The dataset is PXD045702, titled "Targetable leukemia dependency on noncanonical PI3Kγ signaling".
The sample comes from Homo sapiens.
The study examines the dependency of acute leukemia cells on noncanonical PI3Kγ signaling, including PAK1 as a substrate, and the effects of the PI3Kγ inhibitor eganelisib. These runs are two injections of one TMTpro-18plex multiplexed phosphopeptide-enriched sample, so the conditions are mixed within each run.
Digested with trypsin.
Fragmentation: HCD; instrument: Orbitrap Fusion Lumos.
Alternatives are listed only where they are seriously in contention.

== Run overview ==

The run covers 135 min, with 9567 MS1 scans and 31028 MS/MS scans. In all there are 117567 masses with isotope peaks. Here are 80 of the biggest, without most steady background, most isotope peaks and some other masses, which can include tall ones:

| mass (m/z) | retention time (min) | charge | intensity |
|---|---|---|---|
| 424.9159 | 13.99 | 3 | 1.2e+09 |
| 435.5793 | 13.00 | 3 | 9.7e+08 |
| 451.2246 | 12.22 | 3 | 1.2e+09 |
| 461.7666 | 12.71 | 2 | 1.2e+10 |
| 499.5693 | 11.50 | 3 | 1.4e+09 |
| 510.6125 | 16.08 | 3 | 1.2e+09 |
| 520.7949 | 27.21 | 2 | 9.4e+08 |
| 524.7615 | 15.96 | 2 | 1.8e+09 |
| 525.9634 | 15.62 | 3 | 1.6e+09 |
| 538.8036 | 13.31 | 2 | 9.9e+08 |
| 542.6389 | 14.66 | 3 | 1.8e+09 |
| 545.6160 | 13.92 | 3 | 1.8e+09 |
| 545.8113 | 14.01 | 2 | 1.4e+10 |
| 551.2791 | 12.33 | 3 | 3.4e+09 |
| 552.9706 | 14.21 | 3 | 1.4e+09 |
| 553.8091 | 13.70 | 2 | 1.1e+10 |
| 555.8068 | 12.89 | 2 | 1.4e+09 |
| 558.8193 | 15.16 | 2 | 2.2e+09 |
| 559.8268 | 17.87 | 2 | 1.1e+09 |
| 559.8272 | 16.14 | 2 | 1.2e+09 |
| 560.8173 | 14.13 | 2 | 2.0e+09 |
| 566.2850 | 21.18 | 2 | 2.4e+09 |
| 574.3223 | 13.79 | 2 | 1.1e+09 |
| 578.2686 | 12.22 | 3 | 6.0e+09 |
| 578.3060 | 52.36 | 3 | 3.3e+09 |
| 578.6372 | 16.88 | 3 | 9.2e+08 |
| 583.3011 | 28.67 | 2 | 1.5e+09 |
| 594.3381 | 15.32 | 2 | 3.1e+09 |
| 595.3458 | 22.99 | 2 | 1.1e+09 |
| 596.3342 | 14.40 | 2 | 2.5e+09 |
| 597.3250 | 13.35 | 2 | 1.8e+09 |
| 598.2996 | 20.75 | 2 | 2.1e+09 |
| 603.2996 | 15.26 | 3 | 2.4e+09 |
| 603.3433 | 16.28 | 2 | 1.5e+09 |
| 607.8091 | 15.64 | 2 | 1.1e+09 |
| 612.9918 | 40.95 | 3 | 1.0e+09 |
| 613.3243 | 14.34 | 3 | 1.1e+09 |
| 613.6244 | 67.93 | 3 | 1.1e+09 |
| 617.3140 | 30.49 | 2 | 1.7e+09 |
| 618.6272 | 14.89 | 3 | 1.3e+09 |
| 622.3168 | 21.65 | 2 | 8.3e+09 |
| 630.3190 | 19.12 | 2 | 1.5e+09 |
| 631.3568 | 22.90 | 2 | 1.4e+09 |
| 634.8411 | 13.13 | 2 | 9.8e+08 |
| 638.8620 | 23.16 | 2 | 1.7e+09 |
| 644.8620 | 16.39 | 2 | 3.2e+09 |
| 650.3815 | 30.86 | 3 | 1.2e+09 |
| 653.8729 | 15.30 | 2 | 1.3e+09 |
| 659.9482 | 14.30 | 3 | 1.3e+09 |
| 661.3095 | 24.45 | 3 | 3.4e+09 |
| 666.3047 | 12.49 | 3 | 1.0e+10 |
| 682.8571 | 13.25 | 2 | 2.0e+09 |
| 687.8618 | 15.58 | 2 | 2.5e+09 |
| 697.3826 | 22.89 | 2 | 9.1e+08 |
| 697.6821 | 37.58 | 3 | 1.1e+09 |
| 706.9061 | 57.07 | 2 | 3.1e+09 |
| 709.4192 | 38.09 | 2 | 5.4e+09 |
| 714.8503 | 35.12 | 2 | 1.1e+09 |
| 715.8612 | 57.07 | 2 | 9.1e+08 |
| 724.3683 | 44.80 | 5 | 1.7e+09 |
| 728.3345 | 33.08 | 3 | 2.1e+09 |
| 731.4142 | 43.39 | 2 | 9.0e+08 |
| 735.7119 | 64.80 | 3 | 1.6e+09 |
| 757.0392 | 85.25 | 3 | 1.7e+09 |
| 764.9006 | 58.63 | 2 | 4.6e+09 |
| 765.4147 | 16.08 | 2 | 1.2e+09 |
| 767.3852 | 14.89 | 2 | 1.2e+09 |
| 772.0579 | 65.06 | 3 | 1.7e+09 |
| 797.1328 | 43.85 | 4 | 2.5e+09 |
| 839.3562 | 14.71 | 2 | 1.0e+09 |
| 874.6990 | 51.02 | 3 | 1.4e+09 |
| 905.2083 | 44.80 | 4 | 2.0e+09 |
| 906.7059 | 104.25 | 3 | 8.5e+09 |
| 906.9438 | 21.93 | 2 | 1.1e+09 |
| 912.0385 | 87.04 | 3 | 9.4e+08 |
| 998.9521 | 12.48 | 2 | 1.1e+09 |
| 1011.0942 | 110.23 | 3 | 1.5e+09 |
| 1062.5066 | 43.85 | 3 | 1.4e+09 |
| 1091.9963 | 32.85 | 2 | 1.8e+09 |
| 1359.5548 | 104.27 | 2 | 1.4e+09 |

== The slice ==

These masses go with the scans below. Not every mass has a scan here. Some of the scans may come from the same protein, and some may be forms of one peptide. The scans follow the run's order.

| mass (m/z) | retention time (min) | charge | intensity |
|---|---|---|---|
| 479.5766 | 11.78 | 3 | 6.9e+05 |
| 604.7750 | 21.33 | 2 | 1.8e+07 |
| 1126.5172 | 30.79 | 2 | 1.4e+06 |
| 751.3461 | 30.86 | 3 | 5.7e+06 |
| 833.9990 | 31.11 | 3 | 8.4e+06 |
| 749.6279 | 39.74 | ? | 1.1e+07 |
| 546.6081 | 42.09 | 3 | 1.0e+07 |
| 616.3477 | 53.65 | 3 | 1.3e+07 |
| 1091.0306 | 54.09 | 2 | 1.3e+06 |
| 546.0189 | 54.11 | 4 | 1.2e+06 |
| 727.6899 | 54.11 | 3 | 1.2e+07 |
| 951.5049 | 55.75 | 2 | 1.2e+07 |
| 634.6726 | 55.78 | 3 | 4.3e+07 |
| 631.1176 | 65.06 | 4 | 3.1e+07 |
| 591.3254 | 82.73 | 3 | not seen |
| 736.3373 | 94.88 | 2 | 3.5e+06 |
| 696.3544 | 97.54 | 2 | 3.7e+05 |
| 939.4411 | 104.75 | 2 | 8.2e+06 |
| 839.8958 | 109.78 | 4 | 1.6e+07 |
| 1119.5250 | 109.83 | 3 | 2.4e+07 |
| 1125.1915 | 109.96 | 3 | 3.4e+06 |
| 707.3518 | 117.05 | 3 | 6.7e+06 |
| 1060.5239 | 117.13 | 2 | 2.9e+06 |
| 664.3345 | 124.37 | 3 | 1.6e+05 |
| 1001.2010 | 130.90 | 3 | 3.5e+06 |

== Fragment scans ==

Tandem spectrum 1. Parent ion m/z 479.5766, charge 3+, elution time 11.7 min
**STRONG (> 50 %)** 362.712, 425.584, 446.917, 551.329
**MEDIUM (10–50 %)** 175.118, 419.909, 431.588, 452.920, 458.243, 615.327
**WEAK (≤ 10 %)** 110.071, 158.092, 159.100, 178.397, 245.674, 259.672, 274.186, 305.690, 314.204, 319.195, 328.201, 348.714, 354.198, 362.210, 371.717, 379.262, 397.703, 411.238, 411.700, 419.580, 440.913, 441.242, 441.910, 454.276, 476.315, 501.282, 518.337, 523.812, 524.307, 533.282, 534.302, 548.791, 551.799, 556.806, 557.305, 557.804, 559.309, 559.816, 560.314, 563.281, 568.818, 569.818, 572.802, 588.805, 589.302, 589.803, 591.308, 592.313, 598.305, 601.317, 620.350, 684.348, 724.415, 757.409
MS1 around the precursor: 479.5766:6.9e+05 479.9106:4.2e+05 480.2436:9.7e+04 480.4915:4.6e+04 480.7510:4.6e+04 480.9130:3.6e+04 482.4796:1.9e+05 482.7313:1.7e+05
Ions assigned: [(175.118, "y1 +R"), (274.186, "y2 +V"), (615.327, "y5 +PPM[+15.9949]"), (518.337, "b2 +[+304.2071]-GR"), (259.672, "b2^2"), (328.201, "b3^2 +H"), (411.700, "b4^2 +S[+79.9663]"), (158.092, "y1-NH3"), (454.276, "y4-CH4SO"), (551.329, "y5-CH4SO"), (598.305, "y5-NH3"), (684.348, "y6-H3PO4"), (319.195, "b3-H2O^2"), (724.415, "b4-H3PO4"), (362.712, "b4-H3PO4^2"), (411.238, "b5-H3PO4^2"), (533.282, "b7-H3PO4^2"), (446.917, "precursor-H3PO4^3"), (458.243, "precursor-CH4SO^3"), (110.071, "immonium H")]
Assignment: [+304.2071]-GRHS[+79.9663]PPM[+15.9949]VR
Probability correct: 99%
From: Phosphoribosyl pyrophosphate synthase-associated protein 2 (PRPSAP2, O60256)

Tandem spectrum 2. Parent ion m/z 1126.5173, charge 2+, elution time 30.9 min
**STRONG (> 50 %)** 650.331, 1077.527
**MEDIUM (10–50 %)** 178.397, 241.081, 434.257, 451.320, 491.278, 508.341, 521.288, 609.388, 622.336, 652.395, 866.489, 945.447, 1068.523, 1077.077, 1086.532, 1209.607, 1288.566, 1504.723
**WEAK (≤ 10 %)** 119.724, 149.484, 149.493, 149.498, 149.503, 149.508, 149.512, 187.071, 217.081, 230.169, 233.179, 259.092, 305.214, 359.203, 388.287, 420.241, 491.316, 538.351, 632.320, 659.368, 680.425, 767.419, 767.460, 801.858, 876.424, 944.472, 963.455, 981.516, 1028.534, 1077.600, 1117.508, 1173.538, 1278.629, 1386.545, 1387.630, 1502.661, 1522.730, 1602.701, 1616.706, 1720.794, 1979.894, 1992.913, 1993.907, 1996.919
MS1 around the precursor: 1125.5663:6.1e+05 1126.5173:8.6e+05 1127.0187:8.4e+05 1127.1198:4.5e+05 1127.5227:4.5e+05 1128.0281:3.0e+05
Ions assigned: [(451.320, "y1 +K[+304.2071]"), (538.351, "y2 +S"), (652.395, "y3 +N"), (767.419, "y4 +D"), (866.489, "y5 +V"), (981.516, "y6 +D"), (1209.607, "y8 +PM"), (1602.701, "y11 +PES[+79.9663]"), (801.858, "y11^2"), (434.257, "b1 +[+304.2071]-E"), (521.288, "b2 +S"), (650.331, "b3 +E"), (876.424, "b5 +PE"), (1386.545, "b9"), (1278.629, "y9-H3PO4"), (1504.723, "y11-H3PO4"), (1720.794, "y13-H3PO4"), (632.320, "b3-H2O"), (945.447, "b6-H3PO4"), (1173.538, "b8-H3PO4"), (1288.566, "b9-H3PO4"), (1387.630, "b10-H3PO4"), (1502.661, "b11-H3PO4"), (1616.706, "b12-H3PO4"), (622.336, "a3"), (1077.527, "precursor-H3PO4^2"), (1117.508, "precursor-H2O^2"), (217.081, "internal SE"), (305.214, "whole tag")]
Assignment: [+304.2071]-ESEPES[+79.9663]PMDVDNSK[+304.2071]
Probability correct: 99%
From: Poly(ADP-ribose) glycohydrolase (PARG, Q86W56)

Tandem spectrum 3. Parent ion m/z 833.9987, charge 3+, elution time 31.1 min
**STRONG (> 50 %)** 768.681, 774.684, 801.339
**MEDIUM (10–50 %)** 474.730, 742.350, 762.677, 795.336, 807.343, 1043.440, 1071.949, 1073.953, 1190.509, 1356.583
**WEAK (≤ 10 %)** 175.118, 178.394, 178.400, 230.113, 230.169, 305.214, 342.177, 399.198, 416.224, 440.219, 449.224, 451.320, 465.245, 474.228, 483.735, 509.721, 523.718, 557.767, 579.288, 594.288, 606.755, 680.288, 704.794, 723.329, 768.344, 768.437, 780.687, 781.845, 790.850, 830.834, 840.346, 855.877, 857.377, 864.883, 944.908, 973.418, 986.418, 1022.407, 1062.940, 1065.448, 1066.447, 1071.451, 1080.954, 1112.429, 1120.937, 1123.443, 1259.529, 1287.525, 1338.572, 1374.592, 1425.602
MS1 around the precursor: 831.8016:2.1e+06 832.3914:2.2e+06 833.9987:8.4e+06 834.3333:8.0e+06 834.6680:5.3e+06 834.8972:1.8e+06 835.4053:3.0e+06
Ions assigned: [(175.118, "y1 +R"), (416.224, "y4 +GPS"), (579.288, "y5 +Y"), (742.350, "y6 +Y"), (857.377, "y7 +D"), (986.418, "y8 +E"), (1043.440, "y9 +G"), (1190.509, "y10 +F"), (465.245, "b1 +[+304.2071]-C[+57.0215]"), (594.288, "b2 +E"), (723.329, "b3 +E"), (440.219, "b4^2 +R"), (523.718, "b5^2 +S[+79.9663]"), (342.177, "y3-NH3"), (399.198, "y4-NH3"), (840.346, "y7-NH3"), (1259.529, "y11-H3PO4"), (1356.583, "y12-H3PO4"), (474.730, "b5-H3PO4^2"), (606.755, "b7-H3PO4^2"), (680.288, "b8-H3PO4^2"), (830.834, "b11-H3PO4^2"), (1022.407, "b14-H3PO4^2"), (801.339, "precursor-H3PO4^3"), (305.214, "whole tag")]
Assignment: [+304.2071]-C[+57.0215]EERS[+79.9663]PS[+79.9663]FGEDYYGPSR
Probability correct: 99%
From: Dual specificity protein kinase CLK3 (CLK3, P49761)

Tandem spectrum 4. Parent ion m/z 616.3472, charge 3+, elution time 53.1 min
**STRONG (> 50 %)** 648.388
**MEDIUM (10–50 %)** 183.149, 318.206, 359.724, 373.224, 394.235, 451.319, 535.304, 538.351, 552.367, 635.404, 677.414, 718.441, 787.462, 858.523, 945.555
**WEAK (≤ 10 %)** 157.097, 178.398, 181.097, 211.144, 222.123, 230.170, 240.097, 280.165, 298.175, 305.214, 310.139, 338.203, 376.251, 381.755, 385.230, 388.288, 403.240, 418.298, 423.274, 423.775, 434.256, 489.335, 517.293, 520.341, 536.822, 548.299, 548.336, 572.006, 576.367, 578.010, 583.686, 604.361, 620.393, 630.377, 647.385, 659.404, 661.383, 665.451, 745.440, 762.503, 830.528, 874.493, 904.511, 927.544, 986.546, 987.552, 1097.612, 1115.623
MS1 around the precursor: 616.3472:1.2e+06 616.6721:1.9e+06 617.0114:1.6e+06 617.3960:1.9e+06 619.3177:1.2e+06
Ions assigned: [(451.319, "y1 +K[+304.2071]"), (376.251, "b1 +[+304.2071]-A"), (745.440, "b4 +QQL"), (858.523, "b5 +L"), (945.555, "b6 +S"), (718.441, "y4-NH3"), (359.724, "y4-NH3^2"), (927.544, "b6-H2O"), (604.361, "a3"), (830.528, "a5"), (583.686, "precursor-H3PO4^3")]
Assignment: [+304.2071]-AQQLLSS[+79.9663]GNLK[+304.2071]
Probability correct: 40%
Runners-up: [+304.2071]-AQQLLS[+79.9663]SGNLK[+304.2071], 10%
From: Lysine-specific demethylase 5B (KDM5B, Q9UGL1), if the peptide is right

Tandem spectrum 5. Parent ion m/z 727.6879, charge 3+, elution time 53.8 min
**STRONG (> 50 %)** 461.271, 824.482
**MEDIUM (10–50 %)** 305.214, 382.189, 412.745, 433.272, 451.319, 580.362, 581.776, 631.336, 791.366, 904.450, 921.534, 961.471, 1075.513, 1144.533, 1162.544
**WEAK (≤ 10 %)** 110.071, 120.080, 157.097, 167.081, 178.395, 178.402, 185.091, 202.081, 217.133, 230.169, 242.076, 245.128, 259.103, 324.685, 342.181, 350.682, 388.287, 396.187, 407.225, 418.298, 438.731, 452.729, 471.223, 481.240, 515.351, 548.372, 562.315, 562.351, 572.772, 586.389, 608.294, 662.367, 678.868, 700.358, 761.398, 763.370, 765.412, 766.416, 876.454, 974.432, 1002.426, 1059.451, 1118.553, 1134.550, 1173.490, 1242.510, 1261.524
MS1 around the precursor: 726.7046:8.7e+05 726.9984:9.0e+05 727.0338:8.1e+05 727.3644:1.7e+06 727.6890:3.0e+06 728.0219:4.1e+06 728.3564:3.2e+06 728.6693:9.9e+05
Ions assigned: [(451.319, "y1 +K[+304.2071]"), (580.362, "y2 +E"), (824.482, "y4 +PF"), (412.745, "y4^2"), (921.534, "y5 +P"), (461.271, "y5^2"), (433.272, "b1 +[+304.2071]-Q"), (562.315, "b2 +E"), (1002.426, "b5 +S[+79.9663]C[+57.0215]L"), (1059.451, "b6 +G"), (1173.490, "b7 +N"), (562.351, "y2-H2O"), (631.336, "b3-H3PO4"), (791.366, "b4-H3PO4"), (904.450, "b5-H3PO4"), (961.471, "b6-H3PO4"), (1075.513, "b7-H3PO4"), (1162.544, "b8-H3PO4"), (1242.510, "b8-H2O"), (974.432, "a5"), (157.097, "internal SP-CO"), (167.081, "internal SP-H2O"), (185.091, "internal SP"), (202.081, "internal NS"), (217.133, "internal PF-CO"), (245.128, "internal PF"), (259.103, "internal GNS"), (342.181, "internal PPF"), (396.187, "internal NSPP"), (471.223, "internal PPFE"), (120.080, "immonium F"), (305.214, "whole tag")]
Assignment: [+304.2071]-QES[+79.9663]C[+57.0215]LGNSPPFEK[+304.2071]
Probability correct: 99%
From: Poly(ADP-ribose) glycohydrolase (PARG, Q86W56)

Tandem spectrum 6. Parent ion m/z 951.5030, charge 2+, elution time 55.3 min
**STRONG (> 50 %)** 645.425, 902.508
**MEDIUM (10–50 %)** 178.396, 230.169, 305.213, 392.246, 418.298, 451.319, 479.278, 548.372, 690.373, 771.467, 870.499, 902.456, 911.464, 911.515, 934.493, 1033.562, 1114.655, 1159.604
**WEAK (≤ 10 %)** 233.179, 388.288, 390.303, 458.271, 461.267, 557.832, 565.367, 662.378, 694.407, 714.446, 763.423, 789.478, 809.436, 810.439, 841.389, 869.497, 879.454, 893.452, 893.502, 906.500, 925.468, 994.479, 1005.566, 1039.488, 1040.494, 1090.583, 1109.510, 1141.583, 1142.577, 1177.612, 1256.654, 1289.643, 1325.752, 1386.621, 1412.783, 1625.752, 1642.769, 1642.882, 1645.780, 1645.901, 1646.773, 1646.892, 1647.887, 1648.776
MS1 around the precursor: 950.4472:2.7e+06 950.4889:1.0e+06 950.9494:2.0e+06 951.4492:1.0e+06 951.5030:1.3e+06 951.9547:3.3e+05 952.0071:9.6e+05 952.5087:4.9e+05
Ions assigned: [(451.319, "y1 +K[+304.2071]"), (548.372, "y2 +P"), (645.425, "y3 +P"), (392.246, "b1 +[+304.2071]-S"), (479.278, "b2 +S"), (690.373, "b4 +PN"), (934.493, "b6 +PF"), (1033.562, "b7 +V"), (1090.583, "b8 +G"), (714.446, "y4-H3PO4"), (771.467, "y5-H3PO4"), (1114.655, "y8-H3PO4"), (557.832, "y8-H3PO4^2"), (1325.752, "y10-H3PO4"), (1412.783, "y11-H3PO4"), (461.267, "b2-H2O"), (1159.604, "b9-H3PO4"), (1256.654, "b10-H3PO4"), (662.378, "a4"), (906.500, "a6"), (1005.566, "a7"), (902.508, "precursor-H3PO4^2"), (305.213, "whole tag")]
Assignment: [+304.2071]-SSPNPFVGS[+79.9663]PPK[+304.2071]
Probability correct: 99%
From: Disabled homolog 2 (DAB2, P98082)

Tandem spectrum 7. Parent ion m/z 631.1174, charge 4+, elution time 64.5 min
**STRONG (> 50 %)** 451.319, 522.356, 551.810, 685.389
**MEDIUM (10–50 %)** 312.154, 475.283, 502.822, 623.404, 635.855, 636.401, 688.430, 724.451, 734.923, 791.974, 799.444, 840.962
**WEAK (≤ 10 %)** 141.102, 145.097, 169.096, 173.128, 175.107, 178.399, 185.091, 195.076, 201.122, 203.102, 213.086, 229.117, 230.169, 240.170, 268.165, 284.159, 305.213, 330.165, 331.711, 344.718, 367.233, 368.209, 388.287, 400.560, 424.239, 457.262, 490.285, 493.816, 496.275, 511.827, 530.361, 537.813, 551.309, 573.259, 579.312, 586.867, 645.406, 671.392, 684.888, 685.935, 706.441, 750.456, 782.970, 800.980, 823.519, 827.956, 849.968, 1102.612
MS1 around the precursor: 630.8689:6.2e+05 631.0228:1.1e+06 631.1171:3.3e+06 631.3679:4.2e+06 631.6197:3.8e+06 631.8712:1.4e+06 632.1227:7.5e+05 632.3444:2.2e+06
Ions assigned: [(451.319, "y1 +K[+304.2071]"), (522.356, "y2 +A"), (623.404, "y3 +T"), (724.451, "y4 +T"), (823.519, "y5 +V"), (573.259, "b2 +[+304.2071]-TS[+79.9663]"), (1102.612, "b4 +PK[+304.2071]"), (551.810, "b4^2"), (635.855, "b6^2 +PA"), (685.389, "b7^2 +V"), (734.923, "b8^2 +V"), (799.444, "b9^2 +E"), (849.968, "b10^2 +T"), (706.441, "y4-H2O"), (475.283, "b2-H3PO4"), (502.822, "b4-H3PO4^2"), (586.867, "b6-H3PO4^2"), (636.401, "b7-H3PO4^2"), (685.935, "b8-H3PO4^2"), (750.456, "b9-H3PO4^2"), (800.980, "b10-H3PO4^2"), (840.962, "b10-H2O^2"), (141.102, "internal PA-CO"), (169.096, "internal PA"), (173.128, "internal TV-CO"), (175.107, "internal TT-CO"), (185.091, "internal TT-H2O"), (201.122, "internal TV"), (203.102, "internal TT"), (229.117, "internal VE"), (268.165, "internal PAV"), (312.154, "internal VET-H2O"), (330.165, "internal VET"), (367.233, "internal PAVV"), (496.275, "internal PAVVE"), (530.361, "internal PK[+304.2071]"), (305.213, "whole tag")]
Assignment: [+304.2071]-TS[+79.9663]PK[+304.2071]PAVVETVTTAK[+304.2071]
Probability correct: 75%
Runners-up: [+304.2071]-T[+79.9663]SPK[+304.2071]PAVVETVTTAK[+304.2071], 25%
From: Methionine--tRNA ligase, cytoplasmic (MARS1, P56192)

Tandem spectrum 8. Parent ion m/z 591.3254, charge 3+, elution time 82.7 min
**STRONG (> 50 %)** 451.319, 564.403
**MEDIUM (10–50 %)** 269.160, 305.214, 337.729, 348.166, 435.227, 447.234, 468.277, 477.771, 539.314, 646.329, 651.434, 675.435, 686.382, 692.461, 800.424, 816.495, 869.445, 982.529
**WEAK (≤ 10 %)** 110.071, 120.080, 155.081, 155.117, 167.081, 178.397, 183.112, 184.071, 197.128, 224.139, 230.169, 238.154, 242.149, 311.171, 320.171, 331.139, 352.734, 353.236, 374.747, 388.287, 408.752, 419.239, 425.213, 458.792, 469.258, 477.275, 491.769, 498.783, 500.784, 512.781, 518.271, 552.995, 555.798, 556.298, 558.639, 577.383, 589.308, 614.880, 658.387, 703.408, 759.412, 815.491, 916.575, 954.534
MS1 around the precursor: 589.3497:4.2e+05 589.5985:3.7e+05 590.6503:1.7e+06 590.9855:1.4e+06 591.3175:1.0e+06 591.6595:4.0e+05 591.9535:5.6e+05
Ions assigned: [(451.319, "y1 +K[+304.2071]"), (564.403, "y2 +L"), (692.461, "y3 +Q"), (468.277, "b1 +[+304.2071]-Y"), (539.314, "b2 +A"), (686.382, "b3 +F"), (800.424, "b4 +N"), (675.435, "y3-NH3"), (954.534, "y5-H2O"), (477.771, "y5-H2O^2"), (869.445, "b5-H3PO4"), (982.529, "b6-H3PO4"), (658.387, "a3"), (242.149, "internal LQ"), (120.080, "immonium F"), (305.214, "whole tag")]
Assignment: [+304.2071]-YAFNS[+79.9663]LQLK[+304.2071]
Probability correct: 99%
From: Inositol polyphosphate-4-phosphatase type I A (INPP4A, Q96PE3)

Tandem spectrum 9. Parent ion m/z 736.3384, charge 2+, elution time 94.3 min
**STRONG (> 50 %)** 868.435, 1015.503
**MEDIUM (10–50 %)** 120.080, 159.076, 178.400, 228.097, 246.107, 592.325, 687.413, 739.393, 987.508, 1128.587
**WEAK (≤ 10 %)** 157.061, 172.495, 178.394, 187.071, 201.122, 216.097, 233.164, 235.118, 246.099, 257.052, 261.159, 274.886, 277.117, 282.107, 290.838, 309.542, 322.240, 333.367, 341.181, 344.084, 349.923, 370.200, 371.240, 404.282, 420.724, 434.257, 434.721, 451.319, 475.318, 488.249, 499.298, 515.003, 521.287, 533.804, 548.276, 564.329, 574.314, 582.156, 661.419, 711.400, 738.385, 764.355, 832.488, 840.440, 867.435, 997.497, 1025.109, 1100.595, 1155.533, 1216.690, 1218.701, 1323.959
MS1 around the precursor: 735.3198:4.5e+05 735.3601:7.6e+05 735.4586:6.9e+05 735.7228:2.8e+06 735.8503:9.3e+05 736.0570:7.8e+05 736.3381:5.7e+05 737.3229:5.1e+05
Ions assigned: [(257.052, "y2 +S[+79.9663]A"), (344.084, "y3 +S"), (434.257, "b1 +[+304.2071]-E"), (521.287, "b2 +S"), (592.325, "b3 +A"), (739.393, "b4 +F"), (868.435, "b5 +E"), (1015.503, "b6 +F"), (1128.587, "b7 +L"), (159.076, "y2-H3PO4"), (246.107, "y3-H3PO4"), (574.314, "b3-H2O"), (997.497, "b6-H2O"), (564.329, "a3"), (711.400, "a4"), (840.440, "a5"), (987.508, "a6"), (1100.595, "a7"), (201.122, "internal LS"), (233.164, "internal FL-CO"), (261.159, "internal FL"), (277.117, "internal FE"), (120.080, "immonium F")]
Assignment: [+304.2071]-ESAFEFLSS[+79.9663]A
Probability correct: 95%
Runners-up: [+304.2071]-ESAFEFLS[+79.9663]SA, 5%
From: Malate dehydrogenase, cytoplasmic (MDH1, P40925)

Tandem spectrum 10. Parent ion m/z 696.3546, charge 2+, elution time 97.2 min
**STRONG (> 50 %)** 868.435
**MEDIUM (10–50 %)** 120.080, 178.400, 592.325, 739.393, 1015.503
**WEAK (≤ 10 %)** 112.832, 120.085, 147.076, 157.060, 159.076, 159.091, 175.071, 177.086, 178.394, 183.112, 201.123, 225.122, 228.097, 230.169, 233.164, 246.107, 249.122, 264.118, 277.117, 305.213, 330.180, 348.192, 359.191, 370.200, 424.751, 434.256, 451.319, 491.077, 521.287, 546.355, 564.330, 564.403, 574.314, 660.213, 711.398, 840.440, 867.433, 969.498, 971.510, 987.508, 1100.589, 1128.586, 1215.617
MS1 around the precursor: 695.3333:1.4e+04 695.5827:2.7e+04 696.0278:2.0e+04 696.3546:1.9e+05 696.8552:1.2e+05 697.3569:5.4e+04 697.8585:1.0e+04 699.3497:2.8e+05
Compared with scan 9, the neutral mass is about 79.97 Da lighter. Recurring here: that scan's b1, b2, b3, b4, b5, b6 and b7. Moved by the same mass: that scan's y2 to 177.086, y3 to 264.118.
Ions assigned: [(177.086, "y2 +SA"), (264.118, "y3 +S"), (434.256, "b1 +[+304.2071]-E"), (521.287, "b2 +S"), (592.325, "b3 +A"), (739.393, "b4 +F"), (868.435, "b5 +E"), (1015.503, "b6 +F"), (1128.586, "b7 +L"), (1215.617, "b8 +S"), (159.076, "y2-H2O"), (246.107, "y3-H2O"), (359.191, "y4-H2O"), (574.314, "b3-H2O"), (564.330, "a3"), (711.398, "a4"), (840.440, "a5"), (987.508, "a6"), (1100.589, "a7"), (147.076, "internal SS-CO"), (157.060, "internal SS-H2O"), (175.071, "internal SS"), (183.112, "internal LS-H2O"), (201.123, "internal LS"), (249.122, "internal FE-CO"), (277.117, "internal FE"), (330.180, "internal FLS-H2O"), (348.192, "internal FLS"), (120.080, "immonium F"), (305.213, "whole tag")]
Assignment: [+304.2071]-ESAFEFLSSA
Probability correct: 99%
From: Malate dehydrogenase, cytoplasmic (MDH1, P40925)

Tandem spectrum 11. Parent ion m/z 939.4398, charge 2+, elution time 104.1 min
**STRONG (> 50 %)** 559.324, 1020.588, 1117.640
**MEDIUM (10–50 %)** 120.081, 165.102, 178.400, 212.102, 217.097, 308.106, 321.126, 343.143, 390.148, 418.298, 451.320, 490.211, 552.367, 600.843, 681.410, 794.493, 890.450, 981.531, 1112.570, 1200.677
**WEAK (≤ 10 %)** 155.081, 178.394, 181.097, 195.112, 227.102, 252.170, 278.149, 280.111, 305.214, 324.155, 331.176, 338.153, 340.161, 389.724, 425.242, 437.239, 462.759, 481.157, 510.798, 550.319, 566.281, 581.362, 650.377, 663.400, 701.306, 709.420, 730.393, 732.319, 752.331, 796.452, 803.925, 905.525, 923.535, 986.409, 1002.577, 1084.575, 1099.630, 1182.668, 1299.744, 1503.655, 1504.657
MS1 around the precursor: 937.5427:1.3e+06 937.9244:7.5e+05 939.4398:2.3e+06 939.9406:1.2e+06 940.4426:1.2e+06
Ions assigned: [(451.320, "y1 +K[+304.2071]"), (552.367, "y2 +T"), (681.410, "y3 +E"), (794.493, "y4 +L"), (923.535, "y5 +E"), (1020.588, "y6 +P"), (510.798, "y6^2"), (1117.640, "y7 +P"), (559.324, "y7^2"), (321.126, "b2 +[+42.0106]-MF"), (481.157, "b3 +C[+57.0215]"), (663.400, "y3-H2O"), (905.525, "y5-H2O"), (1002.577, "y6-H2O"), (1099.630, "y7-H2O"), (550.319, "y7-H2O^2"), (1200.677, "y8-H3PO4"), (600.843, "y8-H3PO4^2"), (1299.744, "y9-H3PO4"), (650.377, "y9-H3PO4^2"), (730.393, "y10-H3PO4^2"), (803.925, "y11-H3PO4^2"), (986.409, "b8-H3PO4"), (890.450, "precursor-H3PO4^2"), (195.112, "internal PP"), (227.102, "internal PE"), (280.111, "internal FC[+57.0215]-CO"), (308.106, "internal FC[+57.0215]"), (324.155, "internal PPE"), (437.239, "internal PPEL"), (566.281, "internal PPELE"), (120.081, "immonium F"), (305.214, "whole tag")]
Assignment: [+42.0106]-MFC[+57.0215]VT[+79.9663]PPELETK[+304.2071]
Probability correct: 99%
From: Phosphoribosyl pyrophosphate synthase-associated protein 2 (PRPSAP2, O60256)

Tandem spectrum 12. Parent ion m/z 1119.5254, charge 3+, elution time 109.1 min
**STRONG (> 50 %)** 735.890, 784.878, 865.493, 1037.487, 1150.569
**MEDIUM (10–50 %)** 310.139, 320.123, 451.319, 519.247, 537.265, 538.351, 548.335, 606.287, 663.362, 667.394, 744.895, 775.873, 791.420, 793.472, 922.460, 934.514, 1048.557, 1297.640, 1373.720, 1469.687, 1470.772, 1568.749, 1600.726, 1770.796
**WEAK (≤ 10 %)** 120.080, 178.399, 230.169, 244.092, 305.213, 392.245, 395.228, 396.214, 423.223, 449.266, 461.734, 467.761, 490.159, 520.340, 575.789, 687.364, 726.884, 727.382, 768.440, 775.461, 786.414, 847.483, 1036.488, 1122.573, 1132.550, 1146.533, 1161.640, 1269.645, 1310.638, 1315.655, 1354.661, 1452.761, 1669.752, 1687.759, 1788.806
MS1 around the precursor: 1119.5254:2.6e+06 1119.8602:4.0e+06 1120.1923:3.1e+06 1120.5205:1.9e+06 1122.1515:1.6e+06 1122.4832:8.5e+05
Ions assigned: [(451.319, "y1 +K[+304.2071]"), (538.351, "y2 +S"), (667.394, "y3 +E"), (768.440, "y4 +T"), (865.493, "y5 +P"), (1146.533, "y7 +NS[+79.9663]"), (1568.749, "y11"), (784.878, "y11^2"), (392.245, "b1 +[+304.2071]-S"), (449.266, "b2 +G"), (548.335, "b3 +V"), (663.362, "b4 +D"), (791.420, "b5 +Q"), (922.460, "b6 +M"), (1037.487, "b7 +D"), (1150.569, "b8 +L"), (1297.640, "b9 +F"), (1354.661, "b10 +G"), (1469.687, "b11 +D"), (1600.726, "b12 +M"), (1687.759, "b13 +S"), (1788.806, "b14 +T"), (847.483, "y5-H2O"), (934.514, "y6-H3PO4"), (467.761, "y6-H3PO4^2"), (1048.557, "y7-H3PO4"), (1161.640, "y8-H3PO4"), (1373.720, "y10-H3PO4"), (687.364, "y10-H3PO4^2"), (1470.772, "y11-H3PO4"), (735.890, "y11-H3PO4^2"), (775.873, "y11-H2O^2"), (786.414, "y12-H3PO4^2"), (1132.550, "b8-H2O"), (1669.752, "b13-H2O"), (1770.796, "b14-H2O"), (520.340, "a3"), (1122.573, "a8"), (1269.645, "a9"), (244.092, "internal DQ"), (310.139, "internal PPD"), (320.123, "internal FGD"), (423.223, "internal PPDL"), (490.159, "internal DQMD"), (537.265, "internal PPDLN"), (120.080, "immonium F"), (305.213, "whole tag")]
Assignment: [+304.2071]-SGVDQMDLFGDMSTPPDLNS[+79.9663]PTESK[+304.2071]
Probability correct: 99%
From: Disabled homolog 2 (DAB2, P98082)

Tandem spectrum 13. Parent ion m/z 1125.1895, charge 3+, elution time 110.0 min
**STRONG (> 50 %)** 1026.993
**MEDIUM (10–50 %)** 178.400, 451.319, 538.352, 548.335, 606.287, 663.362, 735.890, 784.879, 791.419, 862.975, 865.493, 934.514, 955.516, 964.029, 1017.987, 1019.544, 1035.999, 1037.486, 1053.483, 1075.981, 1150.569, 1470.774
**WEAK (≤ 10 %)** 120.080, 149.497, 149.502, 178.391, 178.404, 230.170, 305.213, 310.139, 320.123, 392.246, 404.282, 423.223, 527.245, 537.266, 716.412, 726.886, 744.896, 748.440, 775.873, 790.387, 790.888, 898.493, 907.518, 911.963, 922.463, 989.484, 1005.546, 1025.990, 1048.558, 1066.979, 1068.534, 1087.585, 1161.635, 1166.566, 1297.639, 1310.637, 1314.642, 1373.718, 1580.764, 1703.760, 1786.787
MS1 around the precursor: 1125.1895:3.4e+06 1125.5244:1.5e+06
Ions assigned: [(451.319, "y1 +K[+304.2071]"), (538.352, "y2 +S"), (865.493, "y5 +PTE"), (784.879, "y11^2"), (392.246, "b1 +[+304.2071]-S"), (548.335, "b3 +GV"), (663.362, "b4 +D"), (791.419, "b5 +Q"), (922.463, "b6 +M"), (1037.486, "b7 +D"), (1150.569, "b8 +L"), (1297.639, "b9 +F"), (1703.760, "b13"), (934.514, "y6-H3PO4"), (1048.558, "y7-H3PO4"), (1161.635, "y8-H3PO4"), (1373.718, "y10-H3PO4"), (1470.774, "y11-H3PO4"), (735.890, "y11-H3PO4^2"), (775.873, "y11-H2O^2"), (1786.787, "b14-H2O"), (310.139, "internal PPD"), (320.123, "internal FGD"), (423.223, "internal PPDL"), (537.266, "internal PPDLN"), (120.080, "immonium F"), (305.213, "whole tag")]
Assignment: [+304.2071]-SGVDQMDLFGDM[+15.9949]STPPDLNS[+79.9663]PTESK[+304.2071] via the M+1 peak
Probability correct: 99%
From: Disabled homolog 2 (DAB2, P98082)

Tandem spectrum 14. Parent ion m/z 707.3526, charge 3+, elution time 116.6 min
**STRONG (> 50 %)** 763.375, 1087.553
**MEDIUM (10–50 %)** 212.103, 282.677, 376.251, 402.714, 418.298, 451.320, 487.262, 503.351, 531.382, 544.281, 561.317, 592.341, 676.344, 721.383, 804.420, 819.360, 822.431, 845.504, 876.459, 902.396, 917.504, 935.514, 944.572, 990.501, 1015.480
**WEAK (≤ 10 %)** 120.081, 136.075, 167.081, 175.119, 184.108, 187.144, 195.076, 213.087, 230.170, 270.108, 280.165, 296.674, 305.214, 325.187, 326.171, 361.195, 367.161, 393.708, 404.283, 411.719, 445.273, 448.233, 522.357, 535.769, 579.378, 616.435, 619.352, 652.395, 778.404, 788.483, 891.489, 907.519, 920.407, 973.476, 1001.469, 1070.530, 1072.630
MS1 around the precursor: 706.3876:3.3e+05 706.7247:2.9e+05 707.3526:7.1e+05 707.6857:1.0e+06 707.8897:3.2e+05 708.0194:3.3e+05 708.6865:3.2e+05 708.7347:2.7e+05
Ions assigned: [(175.119, "y1 +R"), (448.233, "y3 +C[+57.0215]L"), (561.317, "y4 +L"), (676.344, "y5 +D"), (763.375, "y6 +S"), (876.459, "y7 +I"), (990.501, "y8 +N"), (1087.553, "y9 +P"), (544.281, "y9^2"), (376.251, "b1 +[+304.2071]-A"), (819.360, "b4 +S[+79.9663]FE"), (920.407, "b5 +T"), (973.476, "y8-NH3"), (1070.530, "y9-NH3"), (535.769, "y9-NH3^2"), (445.273, "b2-H3PO4"), (592.341, "b3-H3PO4"), (721.383, "b4-H3PO4"), (822.431, "b5-H3PO4"), (902.396, "b5-H2O"), (935.514, "b6-H3PO4"), (1015.480, "b6-H2O"), (184.108, "internal PN-CO"), (212.103, "internal PN"), (325.187, "internal LPN"), (120.081, "immonium F"), (305.214, "whole tag")]
Assignment: [+304.2071]-AS[+79.9663]FETLPNISDLC[+57.0215]LR
Probability correct: 99%
From: Mitochondrial fission regulator 1-like (MTFR1L, Q9H019)

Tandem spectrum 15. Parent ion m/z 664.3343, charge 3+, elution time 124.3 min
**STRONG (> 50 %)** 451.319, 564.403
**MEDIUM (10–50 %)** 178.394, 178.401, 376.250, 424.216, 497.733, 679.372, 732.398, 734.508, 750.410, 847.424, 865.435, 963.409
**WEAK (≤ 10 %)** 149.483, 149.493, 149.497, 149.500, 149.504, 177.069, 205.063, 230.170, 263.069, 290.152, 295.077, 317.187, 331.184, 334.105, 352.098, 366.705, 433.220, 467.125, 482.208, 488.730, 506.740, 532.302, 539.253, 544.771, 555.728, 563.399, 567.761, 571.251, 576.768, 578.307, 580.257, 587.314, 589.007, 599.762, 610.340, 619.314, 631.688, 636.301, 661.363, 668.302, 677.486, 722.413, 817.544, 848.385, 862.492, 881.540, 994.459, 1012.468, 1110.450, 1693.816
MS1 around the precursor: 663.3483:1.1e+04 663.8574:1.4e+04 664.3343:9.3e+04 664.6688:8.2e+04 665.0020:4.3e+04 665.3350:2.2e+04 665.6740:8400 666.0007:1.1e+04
Ions assigned: [(451.319, "y1 +K[+304.2071]"), (564.403, "y2 +L"), (677.486, "y3 +I"), (734.508, "y4 +G"), (881.540, "y5 +M[+15.9949]"), (539.253, "y11^3"), (376.250, "b1 +[+304.2071]-A"), (848.385, "b5"), (963.409, "b6 +D"), (1110.450, "b7 +M[+15.9949]"), (817.544, "y5-CH4SO"), (532.302, "b3-H3PO4"), (679.372, "b4-H3PO4"), (750.410, "b5-H3PO4"), (865.435, "b6-H3PO4"), (1012.468, "b7-H3PO4"), (177.069, "internal M[+15.9949]G-CO"), (205.063, "internal M[+15.9949]G"), (263.069, "internal DM[+15.9949]"), (295.077, "internal M[+15.9949]M[+15.9949]"), (334.105, "internal ADM[+15.9949]"), (352.098, "internal M[+15.9949]M[+15.9949]G"), (467.125, "internal DM[+15.9949]M[+15.9949]G")]
Assignment: [+304.2071]-ASS[+79.9663]FADM[+15.9949]M[+15.9949]GILK[+304.2071]
Probability correct: 70%
Runners-up: [+304.2071]-AS[+79.9663]SFADM[+15.9949]M[+15.9949]GILK[+304.2071], 25%
From: Mitochondrial fission regulator 1-like (MTFR1L, Q9H019)

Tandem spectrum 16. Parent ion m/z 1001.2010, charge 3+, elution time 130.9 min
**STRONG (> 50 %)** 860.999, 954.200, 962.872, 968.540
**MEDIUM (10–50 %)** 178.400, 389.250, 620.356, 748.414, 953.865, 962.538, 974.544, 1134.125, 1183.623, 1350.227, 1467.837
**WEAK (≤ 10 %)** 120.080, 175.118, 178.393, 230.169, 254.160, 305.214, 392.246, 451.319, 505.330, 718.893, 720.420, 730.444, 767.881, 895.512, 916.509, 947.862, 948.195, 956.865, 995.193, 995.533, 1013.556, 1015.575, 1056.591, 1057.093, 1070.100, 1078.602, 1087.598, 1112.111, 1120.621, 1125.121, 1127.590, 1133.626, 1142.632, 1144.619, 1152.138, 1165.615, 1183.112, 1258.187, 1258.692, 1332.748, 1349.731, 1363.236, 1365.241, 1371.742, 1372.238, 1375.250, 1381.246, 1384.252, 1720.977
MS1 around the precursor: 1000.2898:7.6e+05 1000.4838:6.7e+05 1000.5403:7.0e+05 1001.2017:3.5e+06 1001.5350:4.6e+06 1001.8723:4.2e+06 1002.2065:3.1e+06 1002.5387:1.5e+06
Ions assigned: [(175.118, "y1 +R"), (1183.623, "y10"), (1127.590, "y19^2"), (1165.615, "y10-H2O"), (1183.112, "y20-NH3^2"), (995.193, "precursor-H2O^3"), (995.533, "precursor-NH3^3"), (305.214, "whole tag")]
Assignment: [+304.2071]-MLAQYRISM[+15.9949]AAYVSGELEHVTRR
Probability correct: 20%
Runners-up: [+304.2071]-EIEEIPAYLPNGAALK[+304.2071]DS[+79.9663]VQR, 20%

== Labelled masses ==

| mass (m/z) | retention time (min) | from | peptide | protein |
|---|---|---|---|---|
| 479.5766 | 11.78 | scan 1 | [+304.2071]-GRHS[+79.9663]PPM[+15.9949]VR | PRPSAP2 |
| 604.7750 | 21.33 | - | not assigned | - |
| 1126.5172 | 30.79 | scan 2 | [+304.2071]-ESEPES[+79.9663]PMDVDNSK[+304.2071] | PARG |
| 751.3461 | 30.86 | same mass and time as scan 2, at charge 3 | [+304.2071]-ESEPES[+79.9663]PMDVDNSK[+304.2071] | PARG |
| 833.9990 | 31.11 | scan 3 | [+304.2071]-C[+57.0215]EERS[+79.9663]PS[+79.9663]FGEDYYGPSR | CLK3 |
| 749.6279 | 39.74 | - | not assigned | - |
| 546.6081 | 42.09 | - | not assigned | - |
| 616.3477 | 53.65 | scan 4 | [+304.2071]-AQQLLSS[+79.9663]GNLK[+304.2071] (only a guess) | KDM5B, if the peptide is right |
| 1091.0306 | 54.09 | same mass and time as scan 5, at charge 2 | [+304.2071]-QES[+79.9663]C[+57.0215]LGNSPPFEK[+304.2071] | PARG |
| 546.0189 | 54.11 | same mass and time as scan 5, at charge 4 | [+304.2071]-QES[+79.9663]C[+57.0215]LGNSPPFEK[+304.2071] | PARG |
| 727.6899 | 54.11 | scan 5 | [+304.2071]-QES[+79.9663]C[+57.0215]LGNSPPFEK[+304.2071] | PARG |
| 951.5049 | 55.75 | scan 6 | [+304.2071]-SSPNPFVGS[+79.9663]PPK[+304.2071] | DAB2 |
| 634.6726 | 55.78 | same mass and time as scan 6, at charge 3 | [+304.2071]-SSPNPFVGS[+79.9663]PPK[+304.2071] | DAB2 |
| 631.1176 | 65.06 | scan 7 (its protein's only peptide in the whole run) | [+304.2071]-TS[+79.9663]PK[+304.2071]PAVVETVTTAK[+304.2071] (site uncertain) | MARS1 (rests on one peptide) |
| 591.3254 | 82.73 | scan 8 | [+304.2071]-YAFNS[+79.9663]LQLK[+304.2071] | INPP4A |
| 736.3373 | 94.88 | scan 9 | [+304.2071]-ESAFEFLSS[+79.9663]A (site uncertain) | MDH1 |
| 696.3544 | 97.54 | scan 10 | [+304.2071]-ESAFEFLSSA | MDH1 |
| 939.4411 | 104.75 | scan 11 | [+42.0106]-MFC[+57.0215]VT[+79.9663]PPELETK[+304.2071] | PRPSAP2 |
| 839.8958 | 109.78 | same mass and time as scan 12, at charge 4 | [+304.2071]-SGVDQMDLFGDMSTPPDLNS[+79.9663]PTESK[+304.2071] | DAB2 |
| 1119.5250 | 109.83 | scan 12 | [+304.2071]-SGVDQMDLFGDMSTPPDLNS[+79.9663]PTESK[+304.2071] | DAB2 |
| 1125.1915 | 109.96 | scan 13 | [+304.2071]-SGVDQMDLFGDM[+15.9949]STPPDLNS[+79.9663]PTESK[+304.2071] via the M+1 peak | DAB2 |
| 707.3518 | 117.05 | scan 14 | [+304.2071]-AS[+79.9663]FETLPNISDLC[+57.0215]LR | MTFR1L |
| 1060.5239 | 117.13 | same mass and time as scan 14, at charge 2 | [+304.2071]-AS[+79.9663]FETLPNISDLC[+57.0215]LR | MTFR1L |
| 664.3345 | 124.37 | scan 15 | [+304.2071]-ASS[+79.9663]FADM[+15.9949]M[+15.9949]GILK[+304.2071] (site uncertain) | MTFR1L |
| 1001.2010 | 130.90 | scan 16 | [+304.2071]-MLAQYRISM[+15.9949]AAYVSGELEHVTRR (only a guess) | - |

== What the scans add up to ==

- Scans 1 and 11: 2 peptides of Phosphoribosyl pyrophosphate synthase-associated protein 2 (PRPSAP2, O60256). These scans cover residues 1-12 and 224-232 of its 369 residues.
- Scans 2 and 5: 2 peptides of Poly(ADP-ribose) glycohydrolase (PARG, Q86W56). These scans cover residues 284-310 of its 976 residues.
- Scans 6, 12 and 13: 2 peptides of Disabled homolog 2 (DAB2, P98082). These scans cover residues 208-232 and 393-404 of its 770 residues.
- Scans 14 and 15: 2 peptides of Mitochondrial fission regulator 1-like (MTFR1L, Q9H019). These scans cover residues 40-54 and 236-247 of its 292 residues.